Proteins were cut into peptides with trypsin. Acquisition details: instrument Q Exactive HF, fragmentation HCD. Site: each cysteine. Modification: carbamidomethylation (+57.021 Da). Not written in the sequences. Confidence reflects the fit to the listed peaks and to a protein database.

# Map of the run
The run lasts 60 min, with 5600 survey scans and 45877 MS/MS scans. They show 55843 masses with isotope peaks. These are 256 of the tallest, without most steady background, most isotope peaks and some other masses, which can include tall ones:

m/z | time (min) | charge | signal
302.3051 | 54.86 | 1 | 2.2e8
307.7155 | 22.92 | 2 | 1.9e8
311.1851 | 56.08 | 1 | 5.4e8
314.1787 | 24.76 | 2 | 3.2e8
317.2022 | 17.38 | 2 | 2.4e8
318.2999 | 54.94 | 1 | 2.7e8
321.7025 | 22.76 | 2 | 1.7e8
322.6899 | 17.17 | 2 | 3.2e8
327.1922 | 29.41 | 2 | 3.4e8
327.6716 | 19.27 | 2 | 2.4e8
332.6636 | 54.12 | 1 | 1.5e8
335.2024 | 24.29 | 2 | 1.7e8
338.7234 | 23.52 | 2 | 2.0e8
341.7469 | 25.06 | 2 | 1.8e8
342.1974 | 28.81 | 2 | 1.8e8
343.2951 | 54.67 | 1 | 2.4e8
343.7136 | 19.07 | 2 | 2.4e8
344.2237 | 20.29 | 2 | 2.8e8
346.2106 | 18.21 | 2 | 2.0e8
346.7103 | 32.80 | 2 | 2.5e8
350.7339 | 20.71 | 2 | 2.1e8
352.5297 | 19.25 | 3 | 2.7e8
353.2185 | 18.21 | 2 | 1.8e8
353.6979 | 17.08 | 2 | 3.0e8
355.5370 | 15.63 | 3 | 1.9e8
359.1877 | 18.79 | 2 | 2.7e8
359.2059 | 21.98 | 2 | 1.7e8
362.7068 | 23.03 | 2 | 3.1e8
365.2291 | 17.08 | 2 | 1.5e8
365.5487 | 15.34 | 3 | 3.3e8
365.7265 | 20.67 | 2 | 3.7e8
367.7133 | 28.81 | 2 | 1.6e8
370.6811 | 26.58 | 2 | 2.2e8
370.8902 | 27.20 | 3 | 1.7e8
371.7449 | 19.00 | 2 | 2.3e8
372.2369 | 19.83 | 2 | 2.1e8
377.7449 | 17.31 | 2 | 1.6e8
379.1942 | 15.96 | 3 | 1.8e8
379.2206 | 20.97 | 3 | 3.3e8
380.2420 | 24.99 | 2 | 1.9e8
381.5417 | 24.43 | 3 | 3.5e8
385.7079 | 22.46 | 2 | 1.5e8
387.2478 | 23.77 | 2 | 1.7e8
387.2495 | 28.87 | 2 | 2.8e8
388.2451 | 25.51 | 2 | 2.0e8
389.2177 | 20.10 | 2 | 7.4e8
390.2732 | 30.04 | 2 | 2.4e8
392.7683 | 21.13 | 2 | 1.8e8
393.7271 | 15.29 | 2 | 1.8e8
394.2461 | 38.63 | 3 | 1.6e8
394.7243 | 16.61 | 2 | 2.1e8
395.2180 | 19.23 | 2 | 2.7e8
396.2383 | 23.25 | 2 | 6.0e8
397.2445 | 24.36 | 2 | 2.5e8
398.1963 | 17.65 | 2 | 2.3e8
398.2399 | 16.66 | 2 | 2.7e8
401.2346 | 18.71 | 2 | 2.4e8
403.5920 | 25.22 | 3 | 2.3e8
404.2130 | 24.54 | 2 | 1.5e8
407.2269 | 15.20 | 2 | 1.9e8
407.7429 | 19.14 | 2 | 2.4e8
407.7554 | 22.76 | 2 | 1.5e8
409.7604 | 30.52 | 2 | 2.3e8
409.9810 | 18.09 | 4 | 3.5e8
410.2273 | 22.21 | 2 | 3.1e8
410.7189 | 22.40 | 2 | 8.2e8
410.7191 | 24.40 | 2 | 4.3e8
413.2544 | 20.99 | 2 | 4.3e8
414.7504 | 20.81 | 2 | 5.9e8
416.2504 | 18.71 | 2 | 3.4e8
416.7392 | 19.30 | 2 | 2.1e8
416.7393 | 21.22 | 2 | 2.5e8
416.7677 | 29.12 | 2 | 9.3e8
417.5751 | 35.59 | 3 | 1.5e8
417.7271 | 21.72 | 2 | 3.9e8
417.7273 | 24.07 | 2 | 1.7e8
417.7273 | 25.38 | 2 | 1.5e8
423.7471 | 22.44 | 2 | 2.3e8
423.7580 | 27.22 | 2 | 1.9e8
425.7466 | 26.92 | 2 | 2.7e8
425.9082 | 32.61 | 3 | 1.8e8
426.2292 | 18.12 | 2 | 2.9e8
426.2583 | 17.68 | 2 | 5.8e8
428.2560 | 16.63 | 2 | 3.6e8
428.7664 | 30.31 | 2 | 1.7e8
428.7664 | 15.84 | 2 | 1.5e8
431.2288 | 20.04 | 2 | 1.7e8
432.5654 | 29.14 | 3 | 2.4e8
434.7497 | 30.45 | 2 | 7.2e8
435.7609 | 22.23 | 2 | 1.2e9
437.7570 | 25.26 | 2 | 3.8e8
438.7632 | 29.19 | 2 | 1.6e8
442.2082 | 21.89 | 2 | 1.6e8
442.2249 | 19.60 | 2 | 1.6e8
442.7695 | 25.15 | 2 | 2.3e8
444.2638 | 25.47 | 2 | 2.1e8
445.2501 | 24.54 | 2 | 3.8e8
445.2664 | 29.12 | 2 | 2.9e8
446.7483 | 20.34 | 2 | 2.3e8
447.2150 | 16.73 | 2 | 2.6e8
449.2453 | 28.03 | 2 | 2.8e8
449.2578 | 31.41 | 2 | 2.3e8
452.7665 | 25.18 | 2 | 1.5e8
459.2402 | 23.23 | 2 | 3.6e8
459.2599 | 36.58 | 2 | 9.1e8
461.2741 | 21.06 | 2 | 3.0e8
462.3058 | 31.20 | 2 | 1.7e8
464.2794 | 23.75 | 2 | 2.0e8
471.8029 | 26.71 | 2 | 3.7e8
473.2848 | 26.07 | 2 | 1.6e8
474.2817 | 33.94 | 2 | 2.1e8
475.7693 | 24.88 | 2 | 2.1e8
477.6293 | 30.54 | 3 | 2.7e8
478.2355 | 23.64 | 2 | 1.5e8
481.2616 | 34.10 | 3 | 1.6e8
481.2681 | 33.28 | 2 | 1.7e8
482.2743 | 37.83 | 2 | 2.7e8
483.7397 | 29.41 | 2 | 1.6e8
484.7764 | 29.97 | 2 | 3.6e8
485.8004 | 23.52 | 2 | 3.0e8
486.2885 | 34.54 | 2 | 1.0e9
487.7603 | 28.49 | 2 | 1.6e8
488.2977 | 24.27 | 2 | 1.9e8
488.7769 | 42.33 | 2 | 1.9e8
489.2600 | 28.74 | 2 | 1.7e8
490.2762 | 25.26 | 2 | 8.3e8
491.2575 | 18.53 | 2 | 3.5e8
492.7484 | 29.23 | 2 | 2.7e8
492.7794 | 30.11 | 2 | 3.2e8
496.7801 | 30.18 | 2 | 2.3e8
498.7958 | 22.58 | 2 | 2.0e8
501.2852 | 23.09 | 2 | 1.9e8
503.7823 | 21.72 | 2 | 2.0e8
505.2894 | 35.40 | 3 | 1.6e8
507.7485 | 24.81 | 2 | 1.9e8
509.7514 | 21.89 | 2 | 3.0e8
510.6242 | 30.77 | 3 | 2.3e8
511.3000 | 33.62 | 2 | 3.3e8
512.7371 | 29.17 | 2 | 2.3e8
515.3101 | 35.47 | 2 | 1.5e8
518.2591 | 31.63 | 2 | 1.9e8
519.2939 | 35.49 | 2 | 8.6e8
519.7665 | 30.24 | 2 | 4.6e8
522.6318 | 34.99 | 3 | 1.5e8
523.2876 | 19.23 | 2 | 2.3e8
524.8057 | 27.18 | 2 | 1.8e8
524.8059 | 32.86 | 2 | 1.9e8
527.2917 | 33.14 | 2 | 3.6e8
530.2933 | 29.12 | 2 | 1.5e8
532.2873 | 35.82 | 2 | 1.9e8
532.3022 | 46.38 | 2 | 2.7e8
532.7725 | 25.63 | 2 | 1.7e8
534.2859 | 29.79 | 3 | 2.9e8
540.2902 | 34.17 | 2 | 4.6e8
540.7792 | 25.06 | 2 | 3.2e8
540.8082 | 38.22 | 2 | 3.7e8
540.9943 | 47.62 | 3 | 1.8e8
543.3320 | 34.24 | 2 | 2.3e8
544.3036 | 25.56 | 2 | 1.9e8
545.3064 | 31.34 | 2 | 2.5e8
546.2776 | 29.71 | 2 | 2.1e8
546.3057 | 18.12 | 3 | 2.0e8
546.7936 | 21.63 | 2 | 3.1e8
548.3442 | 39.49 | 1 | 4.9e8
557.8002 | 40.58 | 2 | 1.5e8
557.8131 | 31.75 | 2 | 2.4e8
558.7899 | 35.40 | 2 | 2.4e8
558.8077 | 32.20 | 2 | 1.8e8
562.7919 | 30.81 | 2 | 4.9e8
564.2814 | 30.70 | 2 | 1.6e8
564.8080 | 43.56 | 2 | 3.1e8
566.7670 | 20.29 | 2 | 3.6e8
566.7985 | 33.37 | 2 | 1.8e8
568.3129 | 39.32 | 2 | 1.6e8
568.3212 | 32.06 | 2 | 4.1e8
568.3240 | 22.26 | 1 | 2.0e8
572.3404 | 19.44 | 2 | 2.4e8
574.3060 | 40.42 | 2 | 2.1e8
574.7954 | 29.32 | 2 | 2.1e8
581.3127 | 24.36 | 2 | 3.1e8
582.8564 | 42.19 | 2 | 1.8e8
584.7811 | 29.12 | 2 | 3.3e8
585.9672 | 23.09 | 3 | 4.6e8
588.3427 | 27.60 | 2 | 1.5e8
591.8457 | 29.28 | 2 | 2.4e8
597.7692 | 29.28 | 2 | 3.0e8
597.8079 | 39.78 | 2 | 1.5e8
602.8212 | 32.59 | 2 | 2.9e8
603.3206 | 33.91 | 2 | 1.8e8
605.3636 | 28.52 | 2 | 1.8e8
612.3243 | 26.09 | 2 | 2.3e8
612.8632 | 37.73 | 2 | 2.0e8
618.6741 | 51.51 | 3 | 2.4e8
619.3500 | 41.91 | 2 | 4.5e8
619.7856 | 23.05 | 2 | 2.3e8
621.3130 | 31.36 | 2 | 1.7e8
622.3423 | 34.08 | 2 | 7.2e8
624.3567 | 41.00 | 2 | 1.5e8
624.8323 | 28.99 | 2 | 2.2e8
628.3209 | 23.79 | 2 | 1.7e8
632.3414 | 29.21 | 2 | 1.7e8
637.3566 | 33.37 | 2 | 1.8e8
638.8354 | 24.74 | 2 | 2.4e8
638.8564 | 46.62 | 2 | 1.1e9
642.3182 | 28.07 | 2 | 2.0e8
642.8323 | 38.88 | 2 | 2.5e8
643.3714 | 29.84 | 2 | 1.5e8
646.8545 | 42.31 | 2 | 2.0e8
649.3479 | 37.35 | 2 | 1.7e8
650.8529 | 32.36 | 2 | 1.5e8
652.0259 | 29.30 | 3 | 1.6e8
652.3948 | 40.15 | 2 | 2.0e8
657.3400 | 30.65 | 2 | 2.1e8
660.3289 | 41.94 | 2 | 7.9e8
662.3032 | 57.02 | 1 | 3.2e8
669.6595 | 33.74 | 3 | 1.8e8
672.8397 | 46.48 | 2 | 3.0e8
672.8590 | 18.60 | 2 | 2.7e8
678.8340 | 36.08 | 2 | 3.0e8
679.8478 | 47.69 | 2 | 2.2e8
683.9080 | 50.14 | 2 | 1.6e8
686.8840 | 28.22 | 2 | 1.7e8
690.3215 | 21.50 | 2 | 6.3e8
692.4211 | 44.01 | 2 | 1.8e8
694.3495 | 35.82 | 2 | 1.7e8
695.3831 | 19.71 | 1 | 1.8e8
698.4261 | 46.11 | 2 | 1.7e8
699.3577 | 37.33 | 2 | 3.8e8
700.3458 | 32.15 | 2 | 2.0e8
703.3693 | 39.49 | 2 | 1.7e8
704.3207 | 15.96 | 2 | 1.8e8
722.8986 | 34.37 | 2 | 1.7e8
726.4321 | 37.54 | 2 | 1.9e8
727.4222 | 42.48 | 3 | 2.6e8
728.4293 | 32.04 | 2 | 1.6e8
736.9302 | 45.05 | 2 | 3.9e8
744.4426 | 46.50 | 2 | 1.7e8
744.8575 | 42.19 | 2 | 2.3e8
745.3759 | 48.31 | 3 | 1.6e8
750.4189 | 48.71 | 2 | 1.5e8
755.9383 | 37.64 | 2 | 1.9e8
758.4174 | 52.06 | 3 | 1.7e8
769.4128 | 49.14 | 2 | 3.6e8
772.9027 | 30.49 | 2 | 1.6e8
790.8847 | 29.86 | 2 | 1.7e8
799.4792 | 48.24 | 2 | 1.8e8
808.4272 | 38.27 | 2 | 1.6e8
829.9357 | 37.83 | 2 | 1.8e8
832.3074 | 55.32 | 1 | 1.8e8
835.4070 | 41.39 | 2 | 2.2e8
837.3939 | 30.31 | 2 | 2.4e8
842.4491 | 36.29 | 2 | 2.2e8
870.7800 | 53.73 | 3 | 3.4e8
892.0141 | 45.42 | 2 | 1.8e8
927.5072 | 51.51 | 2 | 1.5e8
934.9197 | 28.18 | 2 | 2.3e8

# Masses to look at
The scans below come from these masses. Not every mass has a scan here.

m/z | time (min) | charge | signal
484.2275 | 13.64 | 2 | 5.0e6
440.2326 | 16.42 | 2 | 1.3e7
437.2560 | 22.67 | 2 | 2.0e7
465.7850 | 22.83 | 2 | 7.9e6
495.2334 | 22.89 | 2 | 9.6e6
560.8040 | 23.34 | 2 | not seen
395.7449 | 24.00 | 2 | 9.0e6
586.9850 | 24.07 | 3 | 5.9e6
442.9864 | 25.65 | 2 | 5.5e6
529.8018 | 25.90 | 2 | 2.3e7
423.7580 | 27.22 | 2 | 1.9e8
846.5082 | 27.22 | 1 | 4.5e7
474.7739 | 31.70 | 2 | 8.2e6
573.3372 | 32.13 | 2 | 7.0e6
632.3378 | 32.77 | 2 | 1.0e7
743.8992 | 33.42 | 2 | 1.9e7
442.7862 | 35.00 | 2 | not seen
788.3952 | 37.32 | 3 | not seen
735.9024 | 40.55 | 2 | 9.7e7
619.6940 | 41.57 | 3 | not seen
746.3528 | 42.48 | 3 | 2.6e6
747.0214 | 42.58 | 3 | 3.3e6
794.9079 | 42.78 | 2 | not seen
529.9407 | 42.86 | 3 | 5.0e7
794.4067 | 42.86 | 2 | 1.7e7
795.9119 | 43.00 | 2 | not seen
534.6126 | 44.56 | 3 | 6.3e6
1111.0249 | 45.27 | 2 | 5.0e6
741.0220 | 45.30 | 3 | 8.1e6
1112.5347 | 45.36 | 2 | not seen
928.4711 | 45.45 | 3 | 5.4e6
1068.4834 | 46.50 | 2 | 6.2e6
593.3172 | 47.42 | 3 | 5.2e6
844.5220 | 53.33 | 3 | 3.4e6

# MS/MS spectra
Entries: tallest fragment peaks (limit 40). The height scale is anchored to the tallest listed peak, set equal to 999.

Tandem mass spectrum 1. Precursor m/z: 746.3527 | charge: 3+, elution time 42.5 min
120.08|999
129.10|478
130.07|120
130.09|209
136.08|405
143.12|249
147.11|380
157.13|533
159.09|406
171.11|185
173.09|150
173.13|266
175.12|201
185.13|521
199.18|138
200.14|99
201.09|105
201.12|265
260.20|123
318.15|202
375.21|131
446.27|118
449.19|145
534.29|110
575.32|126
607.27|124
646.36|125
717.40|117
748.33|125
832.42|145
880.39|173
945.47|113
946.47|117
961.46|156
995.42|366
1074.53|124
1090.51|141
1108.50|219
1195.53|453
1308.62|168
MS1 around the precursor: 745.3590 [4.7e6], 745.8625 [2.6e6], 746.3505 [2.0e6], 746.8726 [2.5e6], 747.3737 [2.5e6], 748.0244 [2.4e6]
Hits: {"AVM[Oxidation]MIGEIGGTAEEDAAEWIK": 0.90, "AVMM[Oxidation]IGEIGGTAEEDAAEWIK": 0.05}
The fragments leave the site open.
Marked peaks for the leading candidate: y1-H2O at 129.10, y1-NH3 at 130.09, a2 at 143.12, y1 at 147.11, Imm-W at 159.09, b2 at 171.11, y2 at 260.20, b3 at 318.15, y3 at 446.27, b4 at 449.19, y4 at 575.32, y5 at 646.36, y6 at 717.40, b7 at 748.33, y7 at 832.42, y8 at 961.46, y9 at 1090.51

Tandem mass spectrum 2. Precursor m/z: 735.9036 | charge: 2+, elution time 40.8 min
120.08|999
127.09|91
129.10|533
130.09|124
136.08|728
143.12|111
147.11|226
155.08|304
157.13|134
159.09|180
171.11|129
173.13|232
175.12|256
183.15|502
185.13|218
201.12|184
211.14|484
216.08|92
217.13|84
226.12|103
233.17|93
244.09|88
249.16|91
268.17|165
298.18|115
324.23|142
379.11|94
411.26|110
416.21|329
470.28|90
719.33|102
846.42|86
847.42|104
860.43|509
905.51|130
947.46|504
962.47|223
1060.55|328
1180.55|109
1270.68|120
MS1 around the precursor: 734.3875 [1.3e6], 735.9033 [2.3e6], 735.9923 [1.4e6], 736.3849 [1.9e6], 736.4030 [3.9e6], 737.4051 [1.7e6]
Hits: {"SLPLLSPMSEIAGR": 0.90}
Marked peaks: a2 at 173.13, y1 at 175.12, b2 at 201.12, b3 at 298.18, LPL internal at 324.23, b4 at 411.26, y8 at 860.43, y9 at 947.46, y10 at 1060.55, y12 at 1270.68

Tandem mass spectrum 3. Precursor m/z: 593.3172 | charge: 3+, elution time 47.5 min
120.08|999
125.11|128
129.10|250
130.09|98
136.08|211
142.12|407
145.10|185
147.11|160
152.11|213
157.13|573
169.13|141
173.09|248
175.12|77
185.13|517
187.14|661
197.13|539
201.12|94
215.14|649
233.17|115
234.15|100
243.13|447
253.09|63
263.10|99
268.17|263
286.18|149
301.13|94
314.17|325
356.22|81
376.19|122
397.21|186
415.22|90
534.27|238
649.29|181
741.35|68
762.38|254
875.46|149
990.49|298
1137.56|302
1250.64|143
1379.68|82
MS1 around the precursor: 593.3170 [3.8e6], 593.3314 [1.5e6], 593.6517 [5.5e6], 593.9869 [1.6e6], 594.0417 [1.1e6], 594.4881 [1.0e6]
Hits: {"LTALELFDILDHYSK": 0.99}
Marked peaks: Imm-F at 120.08, y1-H2O at 129.10, y1-NH3 at 130.09, Imm-Y at 136.08, TA-CO internal at 145.10, y1 at 147.11, AL-CO internal at 157.13, TA internal at 173.09, AL internal at 185.13, a2 at 187.14, b2-H2O at 197.13, b2 at 215.14, y2 at 234.15, LE internal at 243.13, DH internal at 253.09, FD internal at 263.10, b3-H2O at 268.17, b3 at 286.18, HY internal at 301.13, ALE internal at 314.17, LEL internal at 356.22, LFD internal at 376.19, y3 at 397.21, TALE internal at 415.22, y4 at 534.27, y5 at 649.29, y6 at 762.38, y7 at 875.46, y8 at 990.49, y9 at 1137.56, y10 at 1250.64, y11 at 1379.68

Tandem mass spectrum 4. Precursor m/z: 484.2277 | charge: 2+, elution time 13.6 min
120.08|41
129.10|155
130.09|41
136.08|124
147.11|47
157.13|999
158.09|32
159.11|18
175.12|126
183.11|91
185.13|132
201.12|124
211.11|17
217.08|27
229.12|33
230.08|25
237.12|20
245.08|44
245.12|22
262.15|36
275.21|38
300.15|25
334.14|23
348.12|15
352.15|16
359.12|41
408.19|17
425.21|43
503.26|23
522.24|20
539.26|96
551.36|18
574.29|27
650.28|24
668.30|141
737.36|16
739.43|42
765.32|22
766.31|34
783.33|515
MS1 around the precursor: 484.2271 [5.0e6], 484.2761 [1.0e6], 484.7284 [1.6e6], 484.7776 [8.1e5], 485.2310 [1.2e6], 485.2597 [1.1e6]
Hits: {"AIDENYSR": 0.99}
Marked peaks: Imm-Y at 136.08, a2 at 157.13, y1-NH3 at 158.09, y1 at 175.12, b2 at 185.13, ID-CO internal at 201.12, DE-CO internal at 217.08, ID internal at 229.12, DE internal at 245.08, y2-NH3 at 245.12, y2 at 262.15, b3 at 300.15, DEN internal at 359.12, y3-NH3 at 408.19, y3 at 425.21, y4 at 539.26, y5-H2O at 650.28, y5 at 668.30, y6-H2O at 765.32, y6-NH3 at 766.31, y6 at 783.33

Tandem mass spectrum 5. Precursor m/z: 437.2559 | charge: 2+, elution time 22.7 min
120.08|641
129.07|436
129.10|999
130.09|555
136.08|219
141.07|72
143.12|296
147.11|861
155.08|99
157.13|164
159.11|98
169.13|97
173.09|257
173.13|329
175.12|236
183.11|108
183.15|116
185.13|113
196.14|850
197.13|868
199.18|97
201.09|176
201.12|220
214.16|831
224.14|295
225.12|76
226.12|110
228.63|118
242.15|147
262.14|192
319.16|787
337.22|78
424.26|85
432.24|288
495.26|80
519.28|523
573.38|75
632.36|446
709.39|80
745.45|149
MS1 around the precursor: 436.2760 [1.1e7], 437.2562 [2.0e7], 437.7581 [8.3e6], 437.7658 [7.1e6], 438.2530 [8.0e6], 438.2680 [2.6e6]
Hits: {"QILSIGDK": 0.99}
Marked peaks: y1-H2O at 129.10, y1-NH3 at 130.09, y1 at 147.11, LS-CO internal at 173.13, LS-H2O internal at 183.11, LS internal at 201.12, a2 at 214.16, b2-H2O at 224.14, b2-NH3 at 225.12, b2 at 242.15, y2 at 262.14, y3 at 319.16, b3-H2O at 337.22, b4-H2O at 424.26, y4 at 432.24, y5 at 519.28, y6 at 632.36, b7-H2O at 709.39, y7 at 745.45

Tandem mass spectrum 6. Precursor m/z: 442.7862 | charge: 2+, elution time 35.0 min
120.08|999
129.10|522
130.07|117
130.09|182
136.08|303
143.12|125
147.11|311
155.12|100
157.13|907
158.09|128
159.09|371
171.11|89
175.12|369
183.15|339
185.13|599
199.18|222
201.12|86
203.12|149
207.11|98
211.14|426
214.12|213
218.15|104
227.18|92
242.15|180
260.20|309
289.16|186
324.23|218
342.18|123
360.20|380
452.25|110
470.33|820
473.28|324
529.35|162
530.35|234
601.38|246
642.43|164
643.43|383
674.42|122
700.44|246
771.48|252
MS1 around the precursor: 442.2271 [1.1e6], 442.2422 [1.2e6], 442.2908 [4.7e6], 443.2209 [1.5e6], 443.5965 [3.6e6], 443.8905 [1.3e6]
Hits: {"LAVMPLIK": 0.98}
Marked peaks: y1-H2O at 129.10, y1-NH3 at 130.09, y1 at 147.11, a2 at 157.13, b2 at 185.13, y2 at 260.20, PLI internal at 324.23, MPL internal at 342.18, y4 at 470.33, y5 at 601.38, y6 at 700.44, y7 at 771.48

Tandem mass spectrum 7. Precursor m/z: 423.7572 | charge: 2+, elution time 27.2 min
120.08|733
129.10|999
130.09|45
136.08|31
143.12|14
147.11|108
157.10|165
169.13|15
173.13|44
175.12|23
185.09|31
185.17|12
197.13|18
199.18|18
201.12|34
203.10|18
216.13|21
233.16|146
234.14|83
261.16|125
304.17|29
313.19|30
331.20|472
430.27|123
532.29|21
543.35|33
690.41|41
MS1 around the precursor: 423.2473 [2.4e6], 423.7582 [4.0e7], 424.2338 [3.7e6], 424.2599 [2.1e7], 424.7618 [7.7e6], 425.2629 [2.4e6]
Hits: {"GVFLVPSK": 0.95}
Marked peaks: Imm-F at 120.08, a2 at 129.10, y1-NH3 at 130.09, y1 at 147.11, b2 at 157.10, VP-CO internal at 169.13, PS internal at 185.09, VP internal at 197.13, y2-H2O at 216.13, FL-CO internal at 233.16, y2 at 234.14, FL internal at 261.16, b3 at 304.17, y3-H2O at 313.19, y3 at 331.20, y4 at 430.27, y5 at 543.35, y6 at 690.41

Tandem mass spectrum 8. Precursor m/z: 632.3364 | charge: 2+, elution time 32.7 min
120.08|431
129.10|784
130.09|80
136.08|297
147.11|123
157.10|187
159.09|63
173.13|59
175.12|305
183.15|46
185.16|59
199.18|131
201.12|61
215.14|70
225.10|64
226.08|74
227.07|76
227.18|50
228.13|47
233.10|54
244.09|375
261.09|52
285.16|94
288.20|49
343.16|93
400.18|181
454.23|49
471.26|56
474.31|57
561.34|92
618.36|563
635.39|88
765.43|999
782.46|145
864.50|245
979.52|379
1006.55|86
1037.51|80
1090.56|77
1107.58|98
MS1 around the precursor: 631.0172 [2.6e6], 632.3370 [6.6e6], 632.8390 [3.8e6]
Hits: {"GVQDVFGSSVLR": 0.99}
Marked peaks: Imm-F at 120.08, a2 at 129.10, b2 at 157.10, y1 at 175.12, VQ internal at 228.13, QD internal at 244.09, b3 at 285.16, y2 at 288.20, VQD internal at 343.16, b4 at 400.18, y4 at 474.31, y5 at 561.34, y6 at 618.36, y7 at 765.43, y8 at 864.50, y9 at 979.52, y10-NH3 at 1090.56, y10 at 1107.58

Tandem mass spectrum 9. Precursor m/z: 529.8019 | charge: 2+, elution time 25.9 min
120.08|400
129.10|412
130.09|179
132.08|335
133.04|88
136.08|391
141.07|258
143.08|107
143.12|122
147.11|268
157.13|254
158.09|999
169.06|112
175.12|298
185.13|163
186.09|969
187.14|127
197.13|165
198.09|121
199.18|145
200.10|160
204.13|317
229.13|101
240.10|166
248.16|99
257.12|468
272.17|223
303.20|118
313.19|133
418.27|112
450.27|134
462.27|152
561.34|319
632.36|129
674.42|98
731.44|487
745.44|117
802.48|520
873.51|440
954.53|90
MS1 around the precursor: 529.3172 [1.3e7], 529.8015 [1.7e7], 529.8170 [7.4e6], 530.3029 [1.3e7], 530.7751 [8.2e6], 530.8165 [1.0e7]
Hits: {"NAAAGIVSSLR": 0.99}
Marked peaks: AA internal at 143.08, a2 at 158.09, b2-NH3 at 169.06, y1 at 175.12, b2 at 186.09, AAG internal at 200.10, a3 at 229.13, b3-NH3 at 240.10, b3 at 257.12, AAGI internal at 313.19, y4 at 462.27, y5 at 561.34, y6 at 674.42, y7 at 731.44, y8 at 802.48, y9 at 873.51

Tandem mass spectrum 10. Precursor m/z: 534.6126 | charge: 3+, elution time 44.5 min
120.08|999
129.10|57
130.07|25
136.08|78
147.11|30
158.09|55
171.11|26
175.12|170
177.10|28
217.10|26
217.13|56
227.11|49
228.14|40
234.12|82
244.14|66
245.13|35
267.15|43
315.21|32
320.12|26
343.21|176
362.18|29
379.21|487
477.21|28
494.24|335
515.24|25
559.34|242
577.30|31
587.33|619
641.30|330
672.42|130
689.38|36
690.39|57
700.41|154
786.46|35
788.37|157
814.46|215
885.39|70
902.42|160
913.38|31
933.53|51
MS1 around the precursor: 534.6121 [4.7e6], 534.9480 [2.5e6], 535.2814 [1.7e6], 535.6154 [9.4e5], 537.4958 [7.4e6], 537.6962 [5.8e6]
Hits: no confident match

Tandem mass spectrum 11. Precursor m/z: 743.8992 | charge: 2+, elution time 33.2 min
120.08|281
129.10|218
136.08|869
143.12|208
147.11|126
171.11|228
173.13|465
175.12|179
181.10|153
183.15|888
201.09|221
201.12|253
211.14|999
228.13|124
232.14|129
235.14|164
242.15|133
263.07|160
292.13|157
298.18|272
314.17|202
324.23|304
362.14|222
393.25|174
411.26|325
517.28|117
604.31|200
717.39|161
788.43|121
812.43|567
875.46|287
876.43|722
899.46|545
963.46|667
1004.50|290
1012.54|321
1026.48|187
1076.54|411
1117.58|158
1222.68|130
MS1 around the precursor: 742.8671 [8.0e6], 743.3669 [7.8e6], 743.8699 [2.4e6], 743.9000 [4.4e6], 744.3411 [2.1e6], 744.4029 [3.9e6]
Against scan 2, this peptide measures about 15.99 Da heavier. Recurring here: that scan's b2, b3, b4 and y1. Shifted by that mass: that scan's y8 to 876.43, y9 to 963.46, y10 to 1076.54.
Hits: {"SLPLLSPM[Oxidation]SEIAGR": 0.99}
Marked peaks: a2 at 173.13, y1 at 175.12, b2 at 201.12, y2 at 232.14, IAG internal at 242.15, b3 at 298.18, EIA internal at 314.17, LPL internal at 324.23, b4-H2O at 393.25, b4 at 411.26, y8-CH4SO at 812.43, y8 at 876.43, y9-CH4SO at 899.46, y9 at 963.46, y10-CH4SO at 1012.54, y10 at 1076.54, y12-CH4SO at 1222.68

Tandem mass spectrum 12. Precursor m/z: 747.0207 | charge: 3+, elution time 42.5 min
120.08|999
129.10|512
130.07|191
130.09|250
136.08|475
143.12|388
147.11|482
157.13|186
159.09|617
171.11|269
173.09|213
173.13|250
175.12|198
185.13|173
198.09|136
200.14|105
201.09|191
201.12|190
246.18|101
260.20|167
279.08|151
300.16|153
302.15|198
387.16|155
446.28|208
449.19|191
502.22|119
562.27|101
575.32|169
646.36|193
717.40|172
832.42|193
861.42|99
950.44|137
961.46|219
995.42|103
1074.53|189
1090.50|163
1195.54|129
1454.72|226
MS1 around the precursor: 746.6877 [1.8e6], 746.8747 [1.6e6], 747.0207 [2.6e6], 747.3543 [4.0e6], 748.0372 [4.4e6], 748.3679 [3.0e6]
Hits: {"AVMM[Oxidation]IGEIGGTAEEDAAEWIK with an M+2 precursor": 0.95}
Marked peaks: y1-H2O at 129.10, y1-NH3 at 130.09, a2 at 143.12, y1 at 147.11, Imm-W at 159.09, b2 at 171.11, TA internal at 173.09, AE internal at 201.09, y2 at 260.20, MM[Oxidation] internal at 279.08, IGE internal at 300.16, b3 at 302.15, y3 at 446.28, b4 at 449.19, b5 at 562.27, y4 at 575.32, y5 at 646.36, y6 at 717.40, y7 at 832.42, b8 at 861.42, y8 at 961.46, y9 at 1090.50

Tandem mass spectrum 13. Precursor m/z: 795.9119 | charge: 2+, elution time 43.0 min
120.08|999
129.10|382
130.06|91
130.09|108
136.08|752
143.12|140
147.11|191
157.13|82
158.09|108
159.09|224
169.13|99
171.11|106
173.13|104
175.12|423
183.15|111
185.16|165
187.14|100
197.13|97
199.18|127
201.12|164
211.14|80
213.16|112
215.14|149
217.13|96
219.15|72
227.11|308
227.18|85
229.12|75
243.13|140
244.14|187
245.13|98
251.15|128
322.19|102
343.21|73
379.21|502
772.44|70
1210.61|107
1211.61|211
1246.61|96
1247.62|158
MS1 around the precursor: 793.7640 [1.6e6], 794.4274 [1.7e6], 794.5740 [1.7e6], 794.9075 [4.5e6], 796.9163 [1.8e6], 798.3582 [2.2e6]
Hits: {"SRVPFVNFFDGFR with an M+3 precursor": 0.75}
Marked peaks: Imm-F at 120.08, y1-NH3 at 158.09, y1 at 175.12, b2-NH3 at 227.11, b2 at 244.14, y2 at 322.19, b3 at 343.21, y3 at 379.21

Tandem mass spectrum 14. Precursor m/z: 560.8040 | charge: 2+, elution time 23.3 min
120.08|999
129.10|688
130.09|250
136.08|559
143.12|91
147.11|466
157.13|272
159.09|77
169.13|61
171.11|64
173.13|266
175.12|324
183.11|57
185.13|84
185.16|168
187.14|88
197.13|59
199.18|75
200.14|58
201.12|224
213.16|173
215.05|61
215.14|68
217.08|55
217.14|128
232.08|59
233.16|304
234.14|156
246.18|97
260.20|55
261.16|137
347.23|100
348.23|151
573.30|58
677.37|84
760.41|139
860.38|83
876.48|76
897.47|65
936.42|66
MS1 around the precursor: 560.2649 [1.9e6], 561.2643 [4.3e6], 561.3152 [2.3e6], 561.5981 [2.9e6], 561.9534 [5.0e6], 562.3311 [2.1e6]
Hits: {"SIVAAAGFQEK": 0.60}
Marked peaks: Imm-F at 120.08, y1-H2O at 129.10, y1-NH3 at 130.09, y1 at 147.11, a2 at 173.13, b2-H2O at 183.11, b2 at 201.12

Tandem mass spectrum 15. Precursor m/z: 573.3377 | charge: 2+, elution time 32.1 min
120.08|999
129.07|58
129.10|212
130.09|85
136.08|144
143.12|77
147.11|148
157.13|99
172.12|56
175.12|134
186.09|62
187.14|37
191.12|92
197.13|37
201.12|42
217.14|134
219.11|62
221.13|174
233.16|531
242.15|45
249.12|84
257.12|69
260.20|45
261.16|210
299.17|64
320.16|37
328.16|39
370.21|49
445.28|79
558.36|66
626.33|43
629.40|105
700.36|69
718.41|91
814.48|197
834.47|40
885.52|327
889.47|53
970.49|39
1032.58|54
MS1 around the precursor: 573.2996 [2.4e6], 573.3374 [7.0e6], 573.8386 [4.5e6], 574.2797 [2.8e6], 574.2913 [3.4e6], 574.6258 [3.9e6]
Hits: {"LFAGQALNALK": 0.99}
Marked peaks: Imm-F at 120.08, AG internal at 129.07, y1-H2O at 129.10, y1-NH3 at 130.09, y1 at 147.11, GQ internal at 186.09, FA-CO internal at 191.12, FA internal at 219.11, a2 at 233.16, AGQ internal at 257.12, y2 at 260.20, b2 at 261.16, ALN internal at 299.17, AGQA internal at 328.16, GQAL internal at 370.21, y4 at 445.28, y5 at 558.36, y6 at 629.40, y8 at 814.48, y9 at 885.52, y10 at 1032.58

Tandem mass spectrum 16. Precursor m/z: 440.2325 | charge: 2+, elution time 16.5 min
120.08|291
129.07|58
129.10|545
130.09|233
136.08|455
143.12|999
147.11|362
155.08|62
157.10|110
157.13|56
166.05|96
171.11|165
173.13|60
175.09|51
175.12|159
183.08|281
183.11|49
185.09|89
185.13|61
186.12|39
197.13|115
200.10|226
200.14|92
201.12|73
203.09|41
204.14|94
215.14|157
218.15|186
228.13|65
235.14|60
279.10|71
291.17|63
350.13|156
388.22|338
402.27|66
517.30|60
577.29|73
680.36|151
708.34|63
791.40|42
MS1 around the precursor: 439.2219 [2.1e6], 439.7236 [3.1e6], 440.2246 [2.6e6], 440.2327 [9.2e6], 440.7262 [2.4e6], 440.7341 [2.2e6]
Hits: {"AQYDALAK": 0.99}
Marked peaks: y1-H2O at 129.10, y1-NH3 at 130.09, Imm-Y at 136.08, y1 at 147.11, b2-NH3 at 183.08, b2 at 200.10, y2-H2O at 200.14, y2-NH3 at 201.12, y2 at 218.15, YDA internal at 350.13, y4 at 402.27, y5 at 517.30, y6 at 680.36, y7-NH3 at 791.40

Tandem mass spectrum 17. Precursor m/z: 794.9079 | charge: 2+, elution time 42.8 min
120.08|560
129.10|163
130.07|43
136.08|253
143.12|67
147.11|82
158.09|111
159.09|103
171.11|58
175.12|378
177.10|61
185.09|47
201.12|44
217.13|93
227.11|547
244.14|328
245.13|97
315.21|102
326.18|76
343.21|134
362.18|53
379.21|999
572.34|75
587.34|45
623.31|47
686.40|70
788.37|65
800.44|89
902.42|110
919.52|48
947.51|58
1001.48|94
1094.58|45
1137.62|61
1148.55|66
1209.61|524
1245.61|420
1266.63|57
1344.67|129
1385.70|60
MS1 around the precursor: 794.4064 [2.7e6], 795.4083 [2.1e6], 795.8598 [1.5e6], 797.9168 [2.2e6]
Hits: {"SRVPFVNFFDGFR with an M+1 precursor": 0.99}
Marked peaks: Imm-F at 120.08, y1-NH3 at 158.09, y1 at 175.12, b2-NH3 at 227.11, b2 at 244.14, a3 at 315.21, b3-NH3 at 326.18, b3 at 343.21, y3-NH3 at 362.18, y3 at 379.21, b5 at 587.34, y10²⁺ at 623.31, b6 at 686.40, y6 at 788.37, b7 at 800.44, y7 at 902.42, a8 at 919.52, b8 at 947.51, y8 at 1001.48, b9 at 1094.58, y9 at 1148.55, b10 at 1209.61, y10 at 1245.61, b11 at 1266.63, y11 at 1344.67

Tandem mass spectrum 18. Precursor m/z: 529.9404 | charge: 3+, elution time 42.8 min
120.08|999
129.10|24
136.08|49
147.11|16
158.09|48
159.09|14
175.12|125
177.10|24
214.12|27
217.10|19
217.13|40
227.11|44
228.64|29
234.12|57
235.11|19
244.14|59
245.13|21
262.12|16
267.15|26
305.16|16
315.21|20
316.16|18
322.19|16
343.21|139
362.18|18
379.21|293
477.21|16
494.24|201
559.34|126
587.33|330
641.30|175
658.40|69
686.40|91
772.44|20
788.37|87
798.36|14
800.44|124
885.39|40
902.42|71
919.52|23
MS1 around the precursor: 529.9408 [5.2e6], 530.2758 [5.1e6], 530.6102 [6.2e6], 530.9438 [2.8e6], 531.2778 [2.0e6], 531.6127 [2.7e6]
Hits: {"SRVPFVNFFDGFR": 0.99}
Marked peaks: Imm-F at 120.08, y1-NH3 at 158.09, y1 at 175.12, VN internal at 214.12, PF-CO internal at 217.13, b2-NH3 at 227.11, NF-CO internal at 234.12, b2 at 244.14, PF internal at 245.13, NF internal at 262.12, y2-NH3 at 305.16, a3 at 315.21, y2 at 322.19, b3 at 343.21, y3-NH3 at 362.18, y3 at 379.21, y4-NH3 at 477.21, y4 at 494.24, a5 at 559.34, b5 at 587.33, y5 at 641.30, a6 at 658.40, b6 at 686.40, a7 at 772.44, y6 at 788.37, b7 at 800.44, y7-NH3 at 885.39, y7 at 902.42

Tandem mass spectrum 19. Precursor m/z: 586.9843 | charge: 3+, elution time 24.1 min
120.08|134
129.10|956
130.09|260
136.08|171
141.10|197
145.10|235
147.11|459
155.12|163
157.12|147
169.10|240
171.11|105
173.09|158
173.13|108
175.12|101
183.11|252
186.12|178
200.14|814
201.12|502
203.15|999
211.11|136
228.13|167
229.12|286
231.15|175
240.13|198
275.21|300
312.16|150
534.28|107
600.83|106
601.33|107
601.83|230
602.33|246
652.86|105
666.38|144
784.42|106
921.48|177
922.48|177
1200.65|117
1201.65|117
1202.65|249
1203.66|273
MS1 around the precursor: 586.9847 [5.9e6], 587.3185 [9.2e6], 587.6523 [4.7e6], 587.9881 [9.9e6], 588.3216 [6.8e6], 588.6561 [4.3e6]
Hits: {"NIEVTPALHDYVEKK with an M+3 precursor": 0.80}
Marked peaks: y1-H2O at 129.10, y1-NH3 at 130.09, Imm-Y at 136.08, y1 at 147.11, a2 at 200.14, b2-NH3 at 211.11, b2 at 228.13, y2 at 275.21, y5 at 666.38

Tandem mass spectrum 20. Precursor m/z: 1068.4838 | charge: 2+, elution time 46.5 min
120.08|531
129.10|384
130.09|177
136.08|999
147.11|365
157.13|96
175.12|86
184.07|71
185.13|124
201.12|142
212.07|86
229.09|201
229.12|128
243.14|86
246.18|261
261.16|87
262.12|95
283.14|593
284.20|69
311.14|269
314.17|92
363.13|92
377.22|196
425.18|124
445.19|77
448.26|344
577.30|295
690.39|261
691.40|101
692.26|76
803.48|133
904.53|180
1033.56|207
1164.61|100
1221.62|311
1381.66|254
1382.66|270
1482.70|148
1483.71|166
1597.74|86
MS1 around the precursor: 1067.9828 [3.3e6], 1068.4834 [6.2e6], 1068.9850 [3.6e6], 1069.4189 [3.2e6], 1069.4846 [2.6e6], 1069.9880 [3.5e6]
Hits: {"YFNNNTCGMETLLEAMVK with an M+1 precursor": 0.95}
Marked peaks: Imm-F at 120.08, y1-H2O at 129.10, y1-NH3 at 130.09, Imm-Y at 136.08, y1 at 147.11, NN internal at 229.09, LE internal at 243.14, y2 at 246.18, FN internal at 262.12, a2 at 283.14, b2 at 311.14, LEA internal at 314.17, y3 at 377.22, b3 at 425.18, y4 at 448.26, y5 at 577.30, y6 at 690.39, y7 at 803.48, y8 at 904.53, y9 at 1033.56, y10 at 1164.61, y11 at 1221.62, y12 at 1381.66, y12 13C at 1382.66, y13 at 1482.70, y13 13C at 1483.71

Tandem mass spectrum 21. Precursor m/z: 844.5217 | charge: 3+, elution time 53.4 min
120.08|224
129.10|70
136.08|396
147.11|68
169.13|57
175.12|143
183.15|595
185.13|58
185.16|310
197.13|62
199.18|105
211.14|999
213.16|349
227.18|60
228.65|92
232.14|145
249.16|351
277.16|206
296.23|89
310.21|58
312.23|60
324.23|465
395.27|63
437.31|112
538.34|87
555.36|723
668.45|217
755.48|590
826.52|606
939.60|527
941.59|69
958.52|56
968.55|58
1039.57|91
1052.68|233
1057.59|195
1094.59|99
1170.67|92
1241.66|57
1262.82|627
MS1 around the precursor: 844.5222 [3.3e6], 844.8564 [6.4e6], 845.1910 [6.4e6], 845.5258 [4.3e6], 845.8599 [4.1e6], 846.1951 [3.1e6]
Hits: {"LVVGSSIGTTAAIVPLIIASIPLIGR": 0.99}
Marked peaks: VP-CO internal at 169.13, y1 at 175.12, PL-CO internal at 183.15, AI internal at 185.13, a2 at 185.16, VP internal at 197.13, LI-CO internal at 199.18, PL internal at 211.14, b2 at 213.16, LI internal at 227.18, y2 at 232.14, IVP internal at 310.21, b3 at 312.23, PLI internal at 324.23, PLII internal at 437.31, y5-NH3 at 538.34, y5 at 555.36, y6 at 668.45, y7 at 755.48, y8 at 826.52, y9 at 939.60, b12-H2O at 1039.57, y10 at 1052.68, b12 at 1057.59, b13 at 1170.67, y12 at 1262.82

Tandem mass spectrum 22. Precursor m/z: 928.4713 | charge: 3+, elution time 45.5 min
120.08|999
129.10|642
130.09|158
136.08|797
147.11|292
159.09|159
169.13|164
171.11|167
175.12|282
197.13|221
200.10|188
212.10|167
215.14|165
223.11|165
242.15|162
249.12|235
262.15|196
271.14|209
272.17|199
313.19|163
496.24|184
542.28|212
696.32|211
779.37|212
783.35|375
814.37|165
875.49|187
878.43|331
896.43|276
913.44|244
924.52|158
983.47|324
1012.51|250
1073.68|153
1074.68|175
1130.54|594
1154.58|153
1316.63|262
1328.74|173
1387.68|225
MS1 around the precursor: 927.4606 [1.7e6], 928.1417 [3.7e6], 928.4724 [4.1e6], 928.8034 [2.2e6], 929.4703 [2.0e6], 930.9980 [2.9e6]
Hits: {"EANKQNEVVAAQLASVFSLSAEDFSK with an M+1 precursor": 0.99}
Marked peaks: Imm-F at 120.08, y1-H2O at 129.10, y1-NH3 at 130.09, y1 at 147.11, VA internal at 171.11, AQ internal at 200.10, QL internal at 242.15, AAQ internal at 271.14, AQL internal at 313.19, y4 at 496.24, b10²⁺ at 542.28, y6 at 696.32, y7 at 783.35, b7 at 814.37, y8-H2O at 878.43, y8 at 896.43, b8 at 913.44, y9 at 983.47, b9 at 1012.51, y10 at 1130.54, b11 at 1154.58, y12 at 1316.63, y13 at 1387.68

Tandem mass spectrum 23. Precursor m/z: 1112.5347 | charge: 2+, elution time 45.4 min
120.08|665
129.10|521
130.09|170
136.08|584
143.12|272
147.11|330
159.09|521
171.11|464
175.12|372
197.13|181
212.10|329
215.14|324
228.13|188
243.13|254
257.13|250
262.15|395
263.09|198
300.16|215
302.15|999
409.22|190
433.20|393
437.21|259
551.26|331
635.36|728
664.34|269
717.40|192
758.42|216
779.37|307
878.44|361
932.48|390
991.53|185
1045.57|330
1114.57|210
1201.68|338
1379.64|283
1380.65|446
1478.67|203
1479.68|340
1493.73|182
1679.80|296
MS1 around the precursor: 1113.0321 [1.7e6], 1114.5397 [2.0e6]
Hits: {"AVMMIGEIGGTAEEDAAEWIK with an M+3 precursor": 0.70}
Marked peaks: y1-H2O at 129.10, y1-NH3 at 130.09, a2 at 143.12, y1 at 147.11, Imm-W at 159.09, b2 at 171.11, IGG internal at 228.13, IGE internal at 300.16, b3 at 302.15, b4 at 433.20, y6 at 717.40

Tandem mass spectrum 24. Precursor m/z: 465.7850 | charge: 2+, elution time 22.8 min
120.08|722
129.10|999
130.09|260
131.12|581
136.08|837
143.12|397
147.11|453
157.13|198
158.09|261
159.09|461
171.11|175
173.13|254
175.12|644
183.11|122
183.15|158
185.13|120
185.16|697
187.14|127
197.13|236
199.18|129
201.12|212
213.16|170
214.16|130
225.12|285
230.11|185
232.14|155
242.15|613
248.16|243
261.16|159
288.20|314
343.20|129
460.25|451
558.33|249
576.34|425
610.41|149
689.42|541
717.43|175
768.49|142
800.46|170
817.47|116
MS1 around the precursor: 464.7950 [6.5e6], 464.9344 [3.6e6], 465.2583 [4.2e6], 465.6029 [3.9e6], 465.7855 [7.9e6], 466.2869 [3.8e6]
Hits: {"IQIGASLTK": 0.99}
Marked peaks: y1-H2O at 129.10, y1-NH3 at 130.09, y1 at 147.11, a2 at 214.16, b2-NH3 at 225.12, b2 at 242.15, y2 at 248.16, y6-H2O at 558.33, y6 at 576.34, y7 at 689.42, y8-NH3 at 800.46, y8 at 817.47

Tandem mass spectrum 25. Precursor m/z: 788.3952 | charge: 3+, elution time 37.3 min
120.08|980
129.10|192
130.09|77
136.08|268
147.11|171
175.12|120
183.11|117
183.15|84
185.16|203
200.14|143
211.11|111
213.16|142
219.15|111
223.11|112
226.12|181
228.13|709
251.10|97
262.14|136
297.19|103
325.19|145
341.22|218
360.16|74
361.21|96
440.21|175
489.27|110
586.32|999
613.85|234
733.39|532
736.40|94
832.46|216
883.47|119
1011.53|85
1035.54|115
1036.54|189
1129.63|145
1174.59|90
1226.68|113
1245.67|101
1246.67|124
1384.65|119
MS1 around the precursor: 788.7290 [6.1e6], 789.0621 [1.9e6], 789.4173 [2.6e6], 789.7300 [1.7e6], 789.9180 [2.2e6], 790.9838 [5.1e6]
Hits: {"INLIGEHTDYNGGFVFPGAVDK": 0.99}
Marked peaks: Imm-F at 120.08, y1-H2O at 129.10, y1-NH3 at 130.09, Imm-Y at 136.08, y1 at 147.11, a2 at 200.14, b2-NH3 at 211.11, PGA internal at 226.12, b2 at 228.13, y2 at 262.14, PGAV internal at 325.19, b3 at 341.22, y3 at 361.21, PGAVD internal at 440.21, y5 at 489.27, y6 at 586.32, y7 at 733.39, y8 at 832.46, y10 at 1036.54, b13 at 1384.65

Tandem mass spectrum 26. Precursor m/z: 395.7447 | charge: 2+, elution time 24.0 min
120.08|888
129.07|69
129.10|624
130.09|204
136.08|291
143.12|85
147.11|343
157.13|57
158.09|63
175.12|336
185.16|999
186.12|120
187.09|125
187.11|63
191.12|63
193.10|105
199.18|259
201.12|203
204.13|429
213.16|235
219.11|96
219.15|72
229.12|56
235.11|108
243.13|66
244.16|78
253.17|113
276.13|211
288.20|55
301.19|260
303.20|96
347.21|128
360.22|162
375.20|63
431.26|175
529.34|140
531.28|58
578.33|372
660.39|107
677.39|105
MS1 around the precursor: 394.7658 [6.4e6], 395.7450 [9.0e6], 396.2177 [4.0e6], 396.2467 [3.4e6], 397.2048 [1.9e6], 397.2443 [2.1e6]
Hits: {"IVFAGVGK": 0.99}
Marked peaks: Imm-F at 120.08, AG internal at 129.07, y1-H2O at 129.10, y1-NH3 at 130.09, y1 at 147.11, a2 at 185.16, y2-H2O at 186.12, y2-NH3 at 187.11, FA-CO internal at 191.12, y2 at 204.13, b2 at 213.16, FA internal at 219.11, FAG internal at 276.13, y3 at 303.20, b3 at 360.22, VFAG internal at 375.20, b4 at 431.26, y6 at 578.33, y7 at 677.39

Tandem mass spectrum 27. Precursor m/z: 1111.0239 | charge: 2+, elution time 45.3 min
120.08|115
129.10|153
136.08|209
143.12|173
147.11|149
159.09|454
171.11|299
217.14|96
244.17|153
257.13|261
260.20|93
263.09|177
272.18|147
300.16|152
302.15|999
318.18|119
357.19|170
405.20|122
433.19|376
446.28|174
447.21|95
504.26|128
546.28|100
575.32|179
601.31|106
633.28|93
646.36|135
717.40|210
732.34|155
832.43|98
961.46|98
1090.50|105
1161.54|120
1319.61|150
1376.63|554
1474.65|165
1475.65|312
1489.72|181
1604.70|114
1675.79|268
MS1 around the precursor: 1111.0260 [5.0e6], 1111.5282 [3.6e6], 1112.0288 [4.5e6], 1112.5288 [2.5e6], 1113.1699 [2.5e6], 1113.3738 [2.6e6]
Relative to scan 1, this peptide measures about 16.00 Da lighter. Recurring here: scan 1's y2, y3, y4, y5, y6, y7, y8 and y9. Shifted by that mass: that scan's b3 to 302.15, b4 to 433.19, b7 to 732.34.
Hits: {"AVMMIGEIGGTAEEDAAEWIK": 0.90}
Marked peaks: y1-H2O at 129.10, a2 at 143.12, y1 at 147.11, Imm-W at 159.09, b2 at 171.11, y2 at 260.20, MM internal at 263.09, b3 at 302.15, a4 at 405.20, b4 at 433.19, y3 at 446.28, b5 at 546.28, y4 at 575.32, y5 at 646.36, y6 at 717.40, b7 at 732.34, y7 at 832.43, y8 at 961.46, y9 at 1090.50, y10 at 1161.54, y12 at 1319.61, y13 at 1376.63, y14 at 1489.72, y16 at 1675.79

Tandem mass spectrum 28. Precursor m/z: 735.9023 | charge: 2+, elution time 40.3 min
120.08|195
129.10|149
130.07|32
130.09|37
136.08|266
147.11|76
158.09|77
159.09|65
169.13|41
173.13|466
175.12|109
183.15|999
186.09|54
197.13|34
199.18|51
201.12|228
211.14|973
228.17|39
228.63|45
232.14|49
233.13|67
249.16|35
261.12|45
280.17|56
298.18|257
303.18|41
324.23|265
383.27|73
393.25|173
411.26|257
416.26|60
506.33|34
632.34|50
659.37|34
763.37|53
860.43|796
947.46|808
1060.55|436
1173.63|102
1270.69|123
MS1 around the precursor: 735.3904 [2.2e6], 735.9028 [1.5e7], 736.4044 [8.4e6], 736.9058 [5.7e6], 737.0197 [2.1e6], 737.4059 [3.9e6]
Same precursor as scan 2. Shared peaks include that scan's b2, b3, b4, y1, y8, y9, y10 and y12.
Hits: {"SLPLLSPMSEIAGR": 0.99}
Marked peaks: y1-NH3 at 158.09, a2 at 173.13, y1 at 175.12, LP-CO internal at 183.15, b2 at 201.12, LP internal at 211.14, y2 at 232.14, b3-H2O at 280.17, b3 at 298.18, y3 at 303.18, LPL internal at 324.23, a4 at 383.27, b4-H2O at 393.25, b4 at 411.26, y4 at 416.26, b5-H2O at 506.33, y6 at 632.34, y7 at 763.37, y8 at 860.43, y9 at 947.46, y10 at 1060.55, y11 at 1173.63, y12 at 1270.69

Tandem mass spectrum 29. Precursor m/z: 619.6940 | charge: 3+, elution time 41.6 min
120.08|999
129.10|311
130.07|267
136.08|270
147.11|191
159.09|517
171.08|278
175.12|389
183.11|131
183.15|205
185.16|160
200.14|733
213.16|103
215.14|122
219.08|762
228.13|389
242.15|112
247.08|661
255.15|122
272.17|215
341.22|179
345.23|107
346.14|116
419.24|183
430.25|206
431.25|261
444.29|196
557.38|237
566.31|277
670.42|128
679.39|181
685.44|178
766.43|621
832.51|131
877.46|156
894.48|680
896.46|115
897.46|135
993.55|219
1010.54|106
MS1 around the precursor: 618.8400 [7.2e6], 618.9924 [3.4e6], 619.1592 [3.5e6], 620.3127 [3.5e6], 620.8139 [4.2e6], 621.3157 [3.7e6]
Hits: {"VLTHVNASSLFQLVVAR with an M+3 precursor": 0.90}
Marked peaks: Imm-F at 120.08, y1 at 175.12, a2 at 185.16, b2 at 213.16, QLV internal at 341.22, y3 at 345.23, y4 at 444.29, y5 at 557.38, y6 at 685.44, y7 at 832.51

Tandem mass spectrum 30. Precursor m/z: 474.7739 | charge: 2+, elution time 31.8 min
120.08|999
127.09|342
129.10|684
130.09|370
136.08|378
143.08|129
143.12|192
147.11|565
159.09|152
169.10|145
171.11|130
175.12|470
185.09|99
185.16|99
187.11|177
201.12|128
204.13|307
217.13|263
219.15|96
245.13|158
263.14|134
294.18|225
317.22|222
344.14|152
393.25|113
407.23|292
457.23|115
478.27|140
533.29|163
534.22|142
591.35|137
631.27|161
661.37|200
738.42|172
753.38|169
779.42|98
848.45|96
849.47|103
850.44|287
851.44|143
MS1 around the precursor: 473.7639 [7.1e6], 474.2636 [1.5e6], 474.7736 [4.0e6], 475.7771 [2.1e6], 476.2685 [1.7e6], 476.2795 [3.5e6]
Hits: {"VDDIIVFK": 0.99}
Marked peaks: Imm-F at 120.08, y1-H2O at 129.10, y1-NH3 at 130.09, y1 at 147.11, a2 at 187.11, y2 at 294.18, DDI internal at 344.14, y3 at 393.25, y7 at 849.47

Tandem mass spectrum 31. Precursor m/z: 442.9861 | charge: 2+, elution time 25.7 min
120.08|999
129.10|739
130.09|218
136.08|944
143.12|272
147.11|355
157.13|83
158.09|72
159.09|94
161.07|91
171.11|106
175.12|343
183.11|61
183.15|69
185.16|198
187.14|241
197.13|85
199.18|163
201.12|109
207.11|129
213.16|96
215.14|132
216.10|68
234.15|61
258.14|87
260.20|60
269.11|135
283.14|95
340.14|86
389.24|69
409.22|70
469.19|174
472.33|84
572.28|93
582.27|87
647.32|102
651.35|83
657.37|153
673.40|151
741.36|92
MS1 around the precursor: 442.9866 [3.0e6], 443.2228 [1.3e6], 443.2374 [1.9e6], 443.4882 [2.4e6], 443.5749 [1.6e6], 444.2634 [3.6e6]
Hits: unidentified

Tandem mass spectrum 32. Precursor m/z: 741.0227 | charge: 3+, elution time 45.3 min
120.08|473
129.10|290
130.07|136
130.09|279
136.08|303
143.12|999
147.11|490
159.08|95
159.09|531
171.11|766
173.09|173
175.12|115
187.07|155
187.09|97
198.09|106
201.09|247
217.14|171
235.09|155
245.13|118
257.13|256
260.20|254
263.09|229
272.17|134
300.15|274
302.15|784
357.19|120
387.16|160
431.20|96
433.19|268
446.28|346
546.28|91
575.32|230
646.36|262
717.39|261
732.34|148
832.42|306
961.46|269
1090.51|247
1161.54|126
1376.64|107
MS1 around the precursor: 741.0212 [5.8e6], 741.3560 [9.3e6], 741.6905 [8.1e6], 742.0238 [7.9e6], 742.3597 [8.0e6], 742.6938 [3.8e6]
The same neutral mass as scan 27, at another charge and at about the same time. Shared peaks include that scan's y4, y5, y6, y7, y8, y9, y10 and y13.
Hits: {"AVMMIGEIGGTAEEDAAEWIK": 0.99}
Marked peaks: y1-H2O at 129.10, y1-NH3 at 130.09, a2 at 143.12, y1 at 147.11, GT internal at 159.08, Imm-W at 159.09, b2 at 171.11, TA internal at 173.09, GE internal at 187.07, AE internal at 201.09, MI-CO internal at 217.14, MM-CO internal at 235.09, MI internal at 245.13, y2 at 260.20, MM internal at 263.09, IGE internal at 300.15, b3 at 302.15, MIGE internal at 431.20, b4 at 433.19, y3 at 446.28, b5 at 546.28, y4 at 575.32, y5 at 646.36, y6 at 717.39, b7 at 732.34, y7 at 832.42, y8 at 961.46, y9 at 1090.51, y10 at 1161.54, y13 at 1376.64

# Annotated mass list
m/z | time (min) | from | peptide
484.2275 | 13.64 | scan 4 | AIDENYSR
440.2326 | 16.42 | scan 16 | AQYDALAK
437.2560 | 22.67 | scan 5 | QILSIGDK
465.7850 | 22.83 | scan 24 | IQIGASLTK
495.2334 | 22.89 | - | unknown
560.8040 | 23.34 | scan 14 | SIVAAAGFQEK (uncertain)
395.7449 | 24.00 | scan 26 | IVFAGVGK
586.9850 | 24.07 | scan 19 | NIEVTPALHDYVEKK with an M+3 precursor (uncertain)
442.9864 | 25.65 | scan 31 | unknown
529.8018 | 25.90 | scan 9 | NAAAGIVSSLR
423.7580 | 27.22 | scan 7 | GVFLVPSK
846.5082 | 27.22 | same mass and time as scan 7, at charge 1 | GVFLVPSK
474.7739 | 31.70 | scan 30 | VDDIIVFK
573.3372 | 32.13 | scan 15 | LFAGQALNALK
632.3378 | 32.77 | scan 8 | GVQDVFGSSVLR
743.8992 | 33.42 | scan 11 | SLPLLSPM[Oxidation]SEIAGR
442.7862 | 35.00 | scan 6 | LAVMPLIK
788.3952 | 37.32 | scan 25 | INLIGEHTDYNGGFVFPGAVDK
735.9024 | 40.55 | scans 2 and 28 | SLPLLSPMSEIAGR
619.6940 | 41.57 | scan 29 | VLTHVNASSLFQLVVAR with an M+3 precursor
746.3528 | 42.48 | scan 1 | AVM[Oxidation]MIGEIGGTAEEDAAEWIK (site uncertain)
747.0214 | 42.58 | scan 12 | AVMM[Oxidation]IGEIGGTAEEDAAEWIK with an M+2 precursor
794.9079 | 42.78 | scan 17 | SRVPFVNFFDGFR with an M+1 precursor
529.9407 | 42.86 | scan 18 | SRVPFVNFFDGFR
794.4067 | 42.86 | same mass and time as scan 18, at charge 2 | SRVPFVNFFDGFR
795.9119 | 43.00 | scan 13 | SRVPFVNFFDGFR with an M+3 precursor (uncertain)
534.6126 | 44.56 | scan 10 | unknown
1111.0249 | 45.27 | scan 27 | AVMMIGEIGGTAEEDAAEWIK
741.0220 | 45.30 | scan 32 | AVMMIGEIGGTAEEDAAEWIK
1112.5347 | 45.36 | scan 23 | AVMMIGEIGGTAEEDAAEWIK with an M+3 precursor (uncertain)
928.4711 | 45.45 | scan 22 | EANKQNEVVAAQLASVFSLSAEDFSK with an M+1 precursor
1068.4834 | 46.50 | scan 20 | YFNNNTCGMETLLEAMVK with an M+1 precursor
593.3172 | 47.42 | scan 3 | LTALELFDILDHYSK
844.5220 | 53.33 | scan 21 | LVVGSSIGTTAAIVPLIIASIPLIGR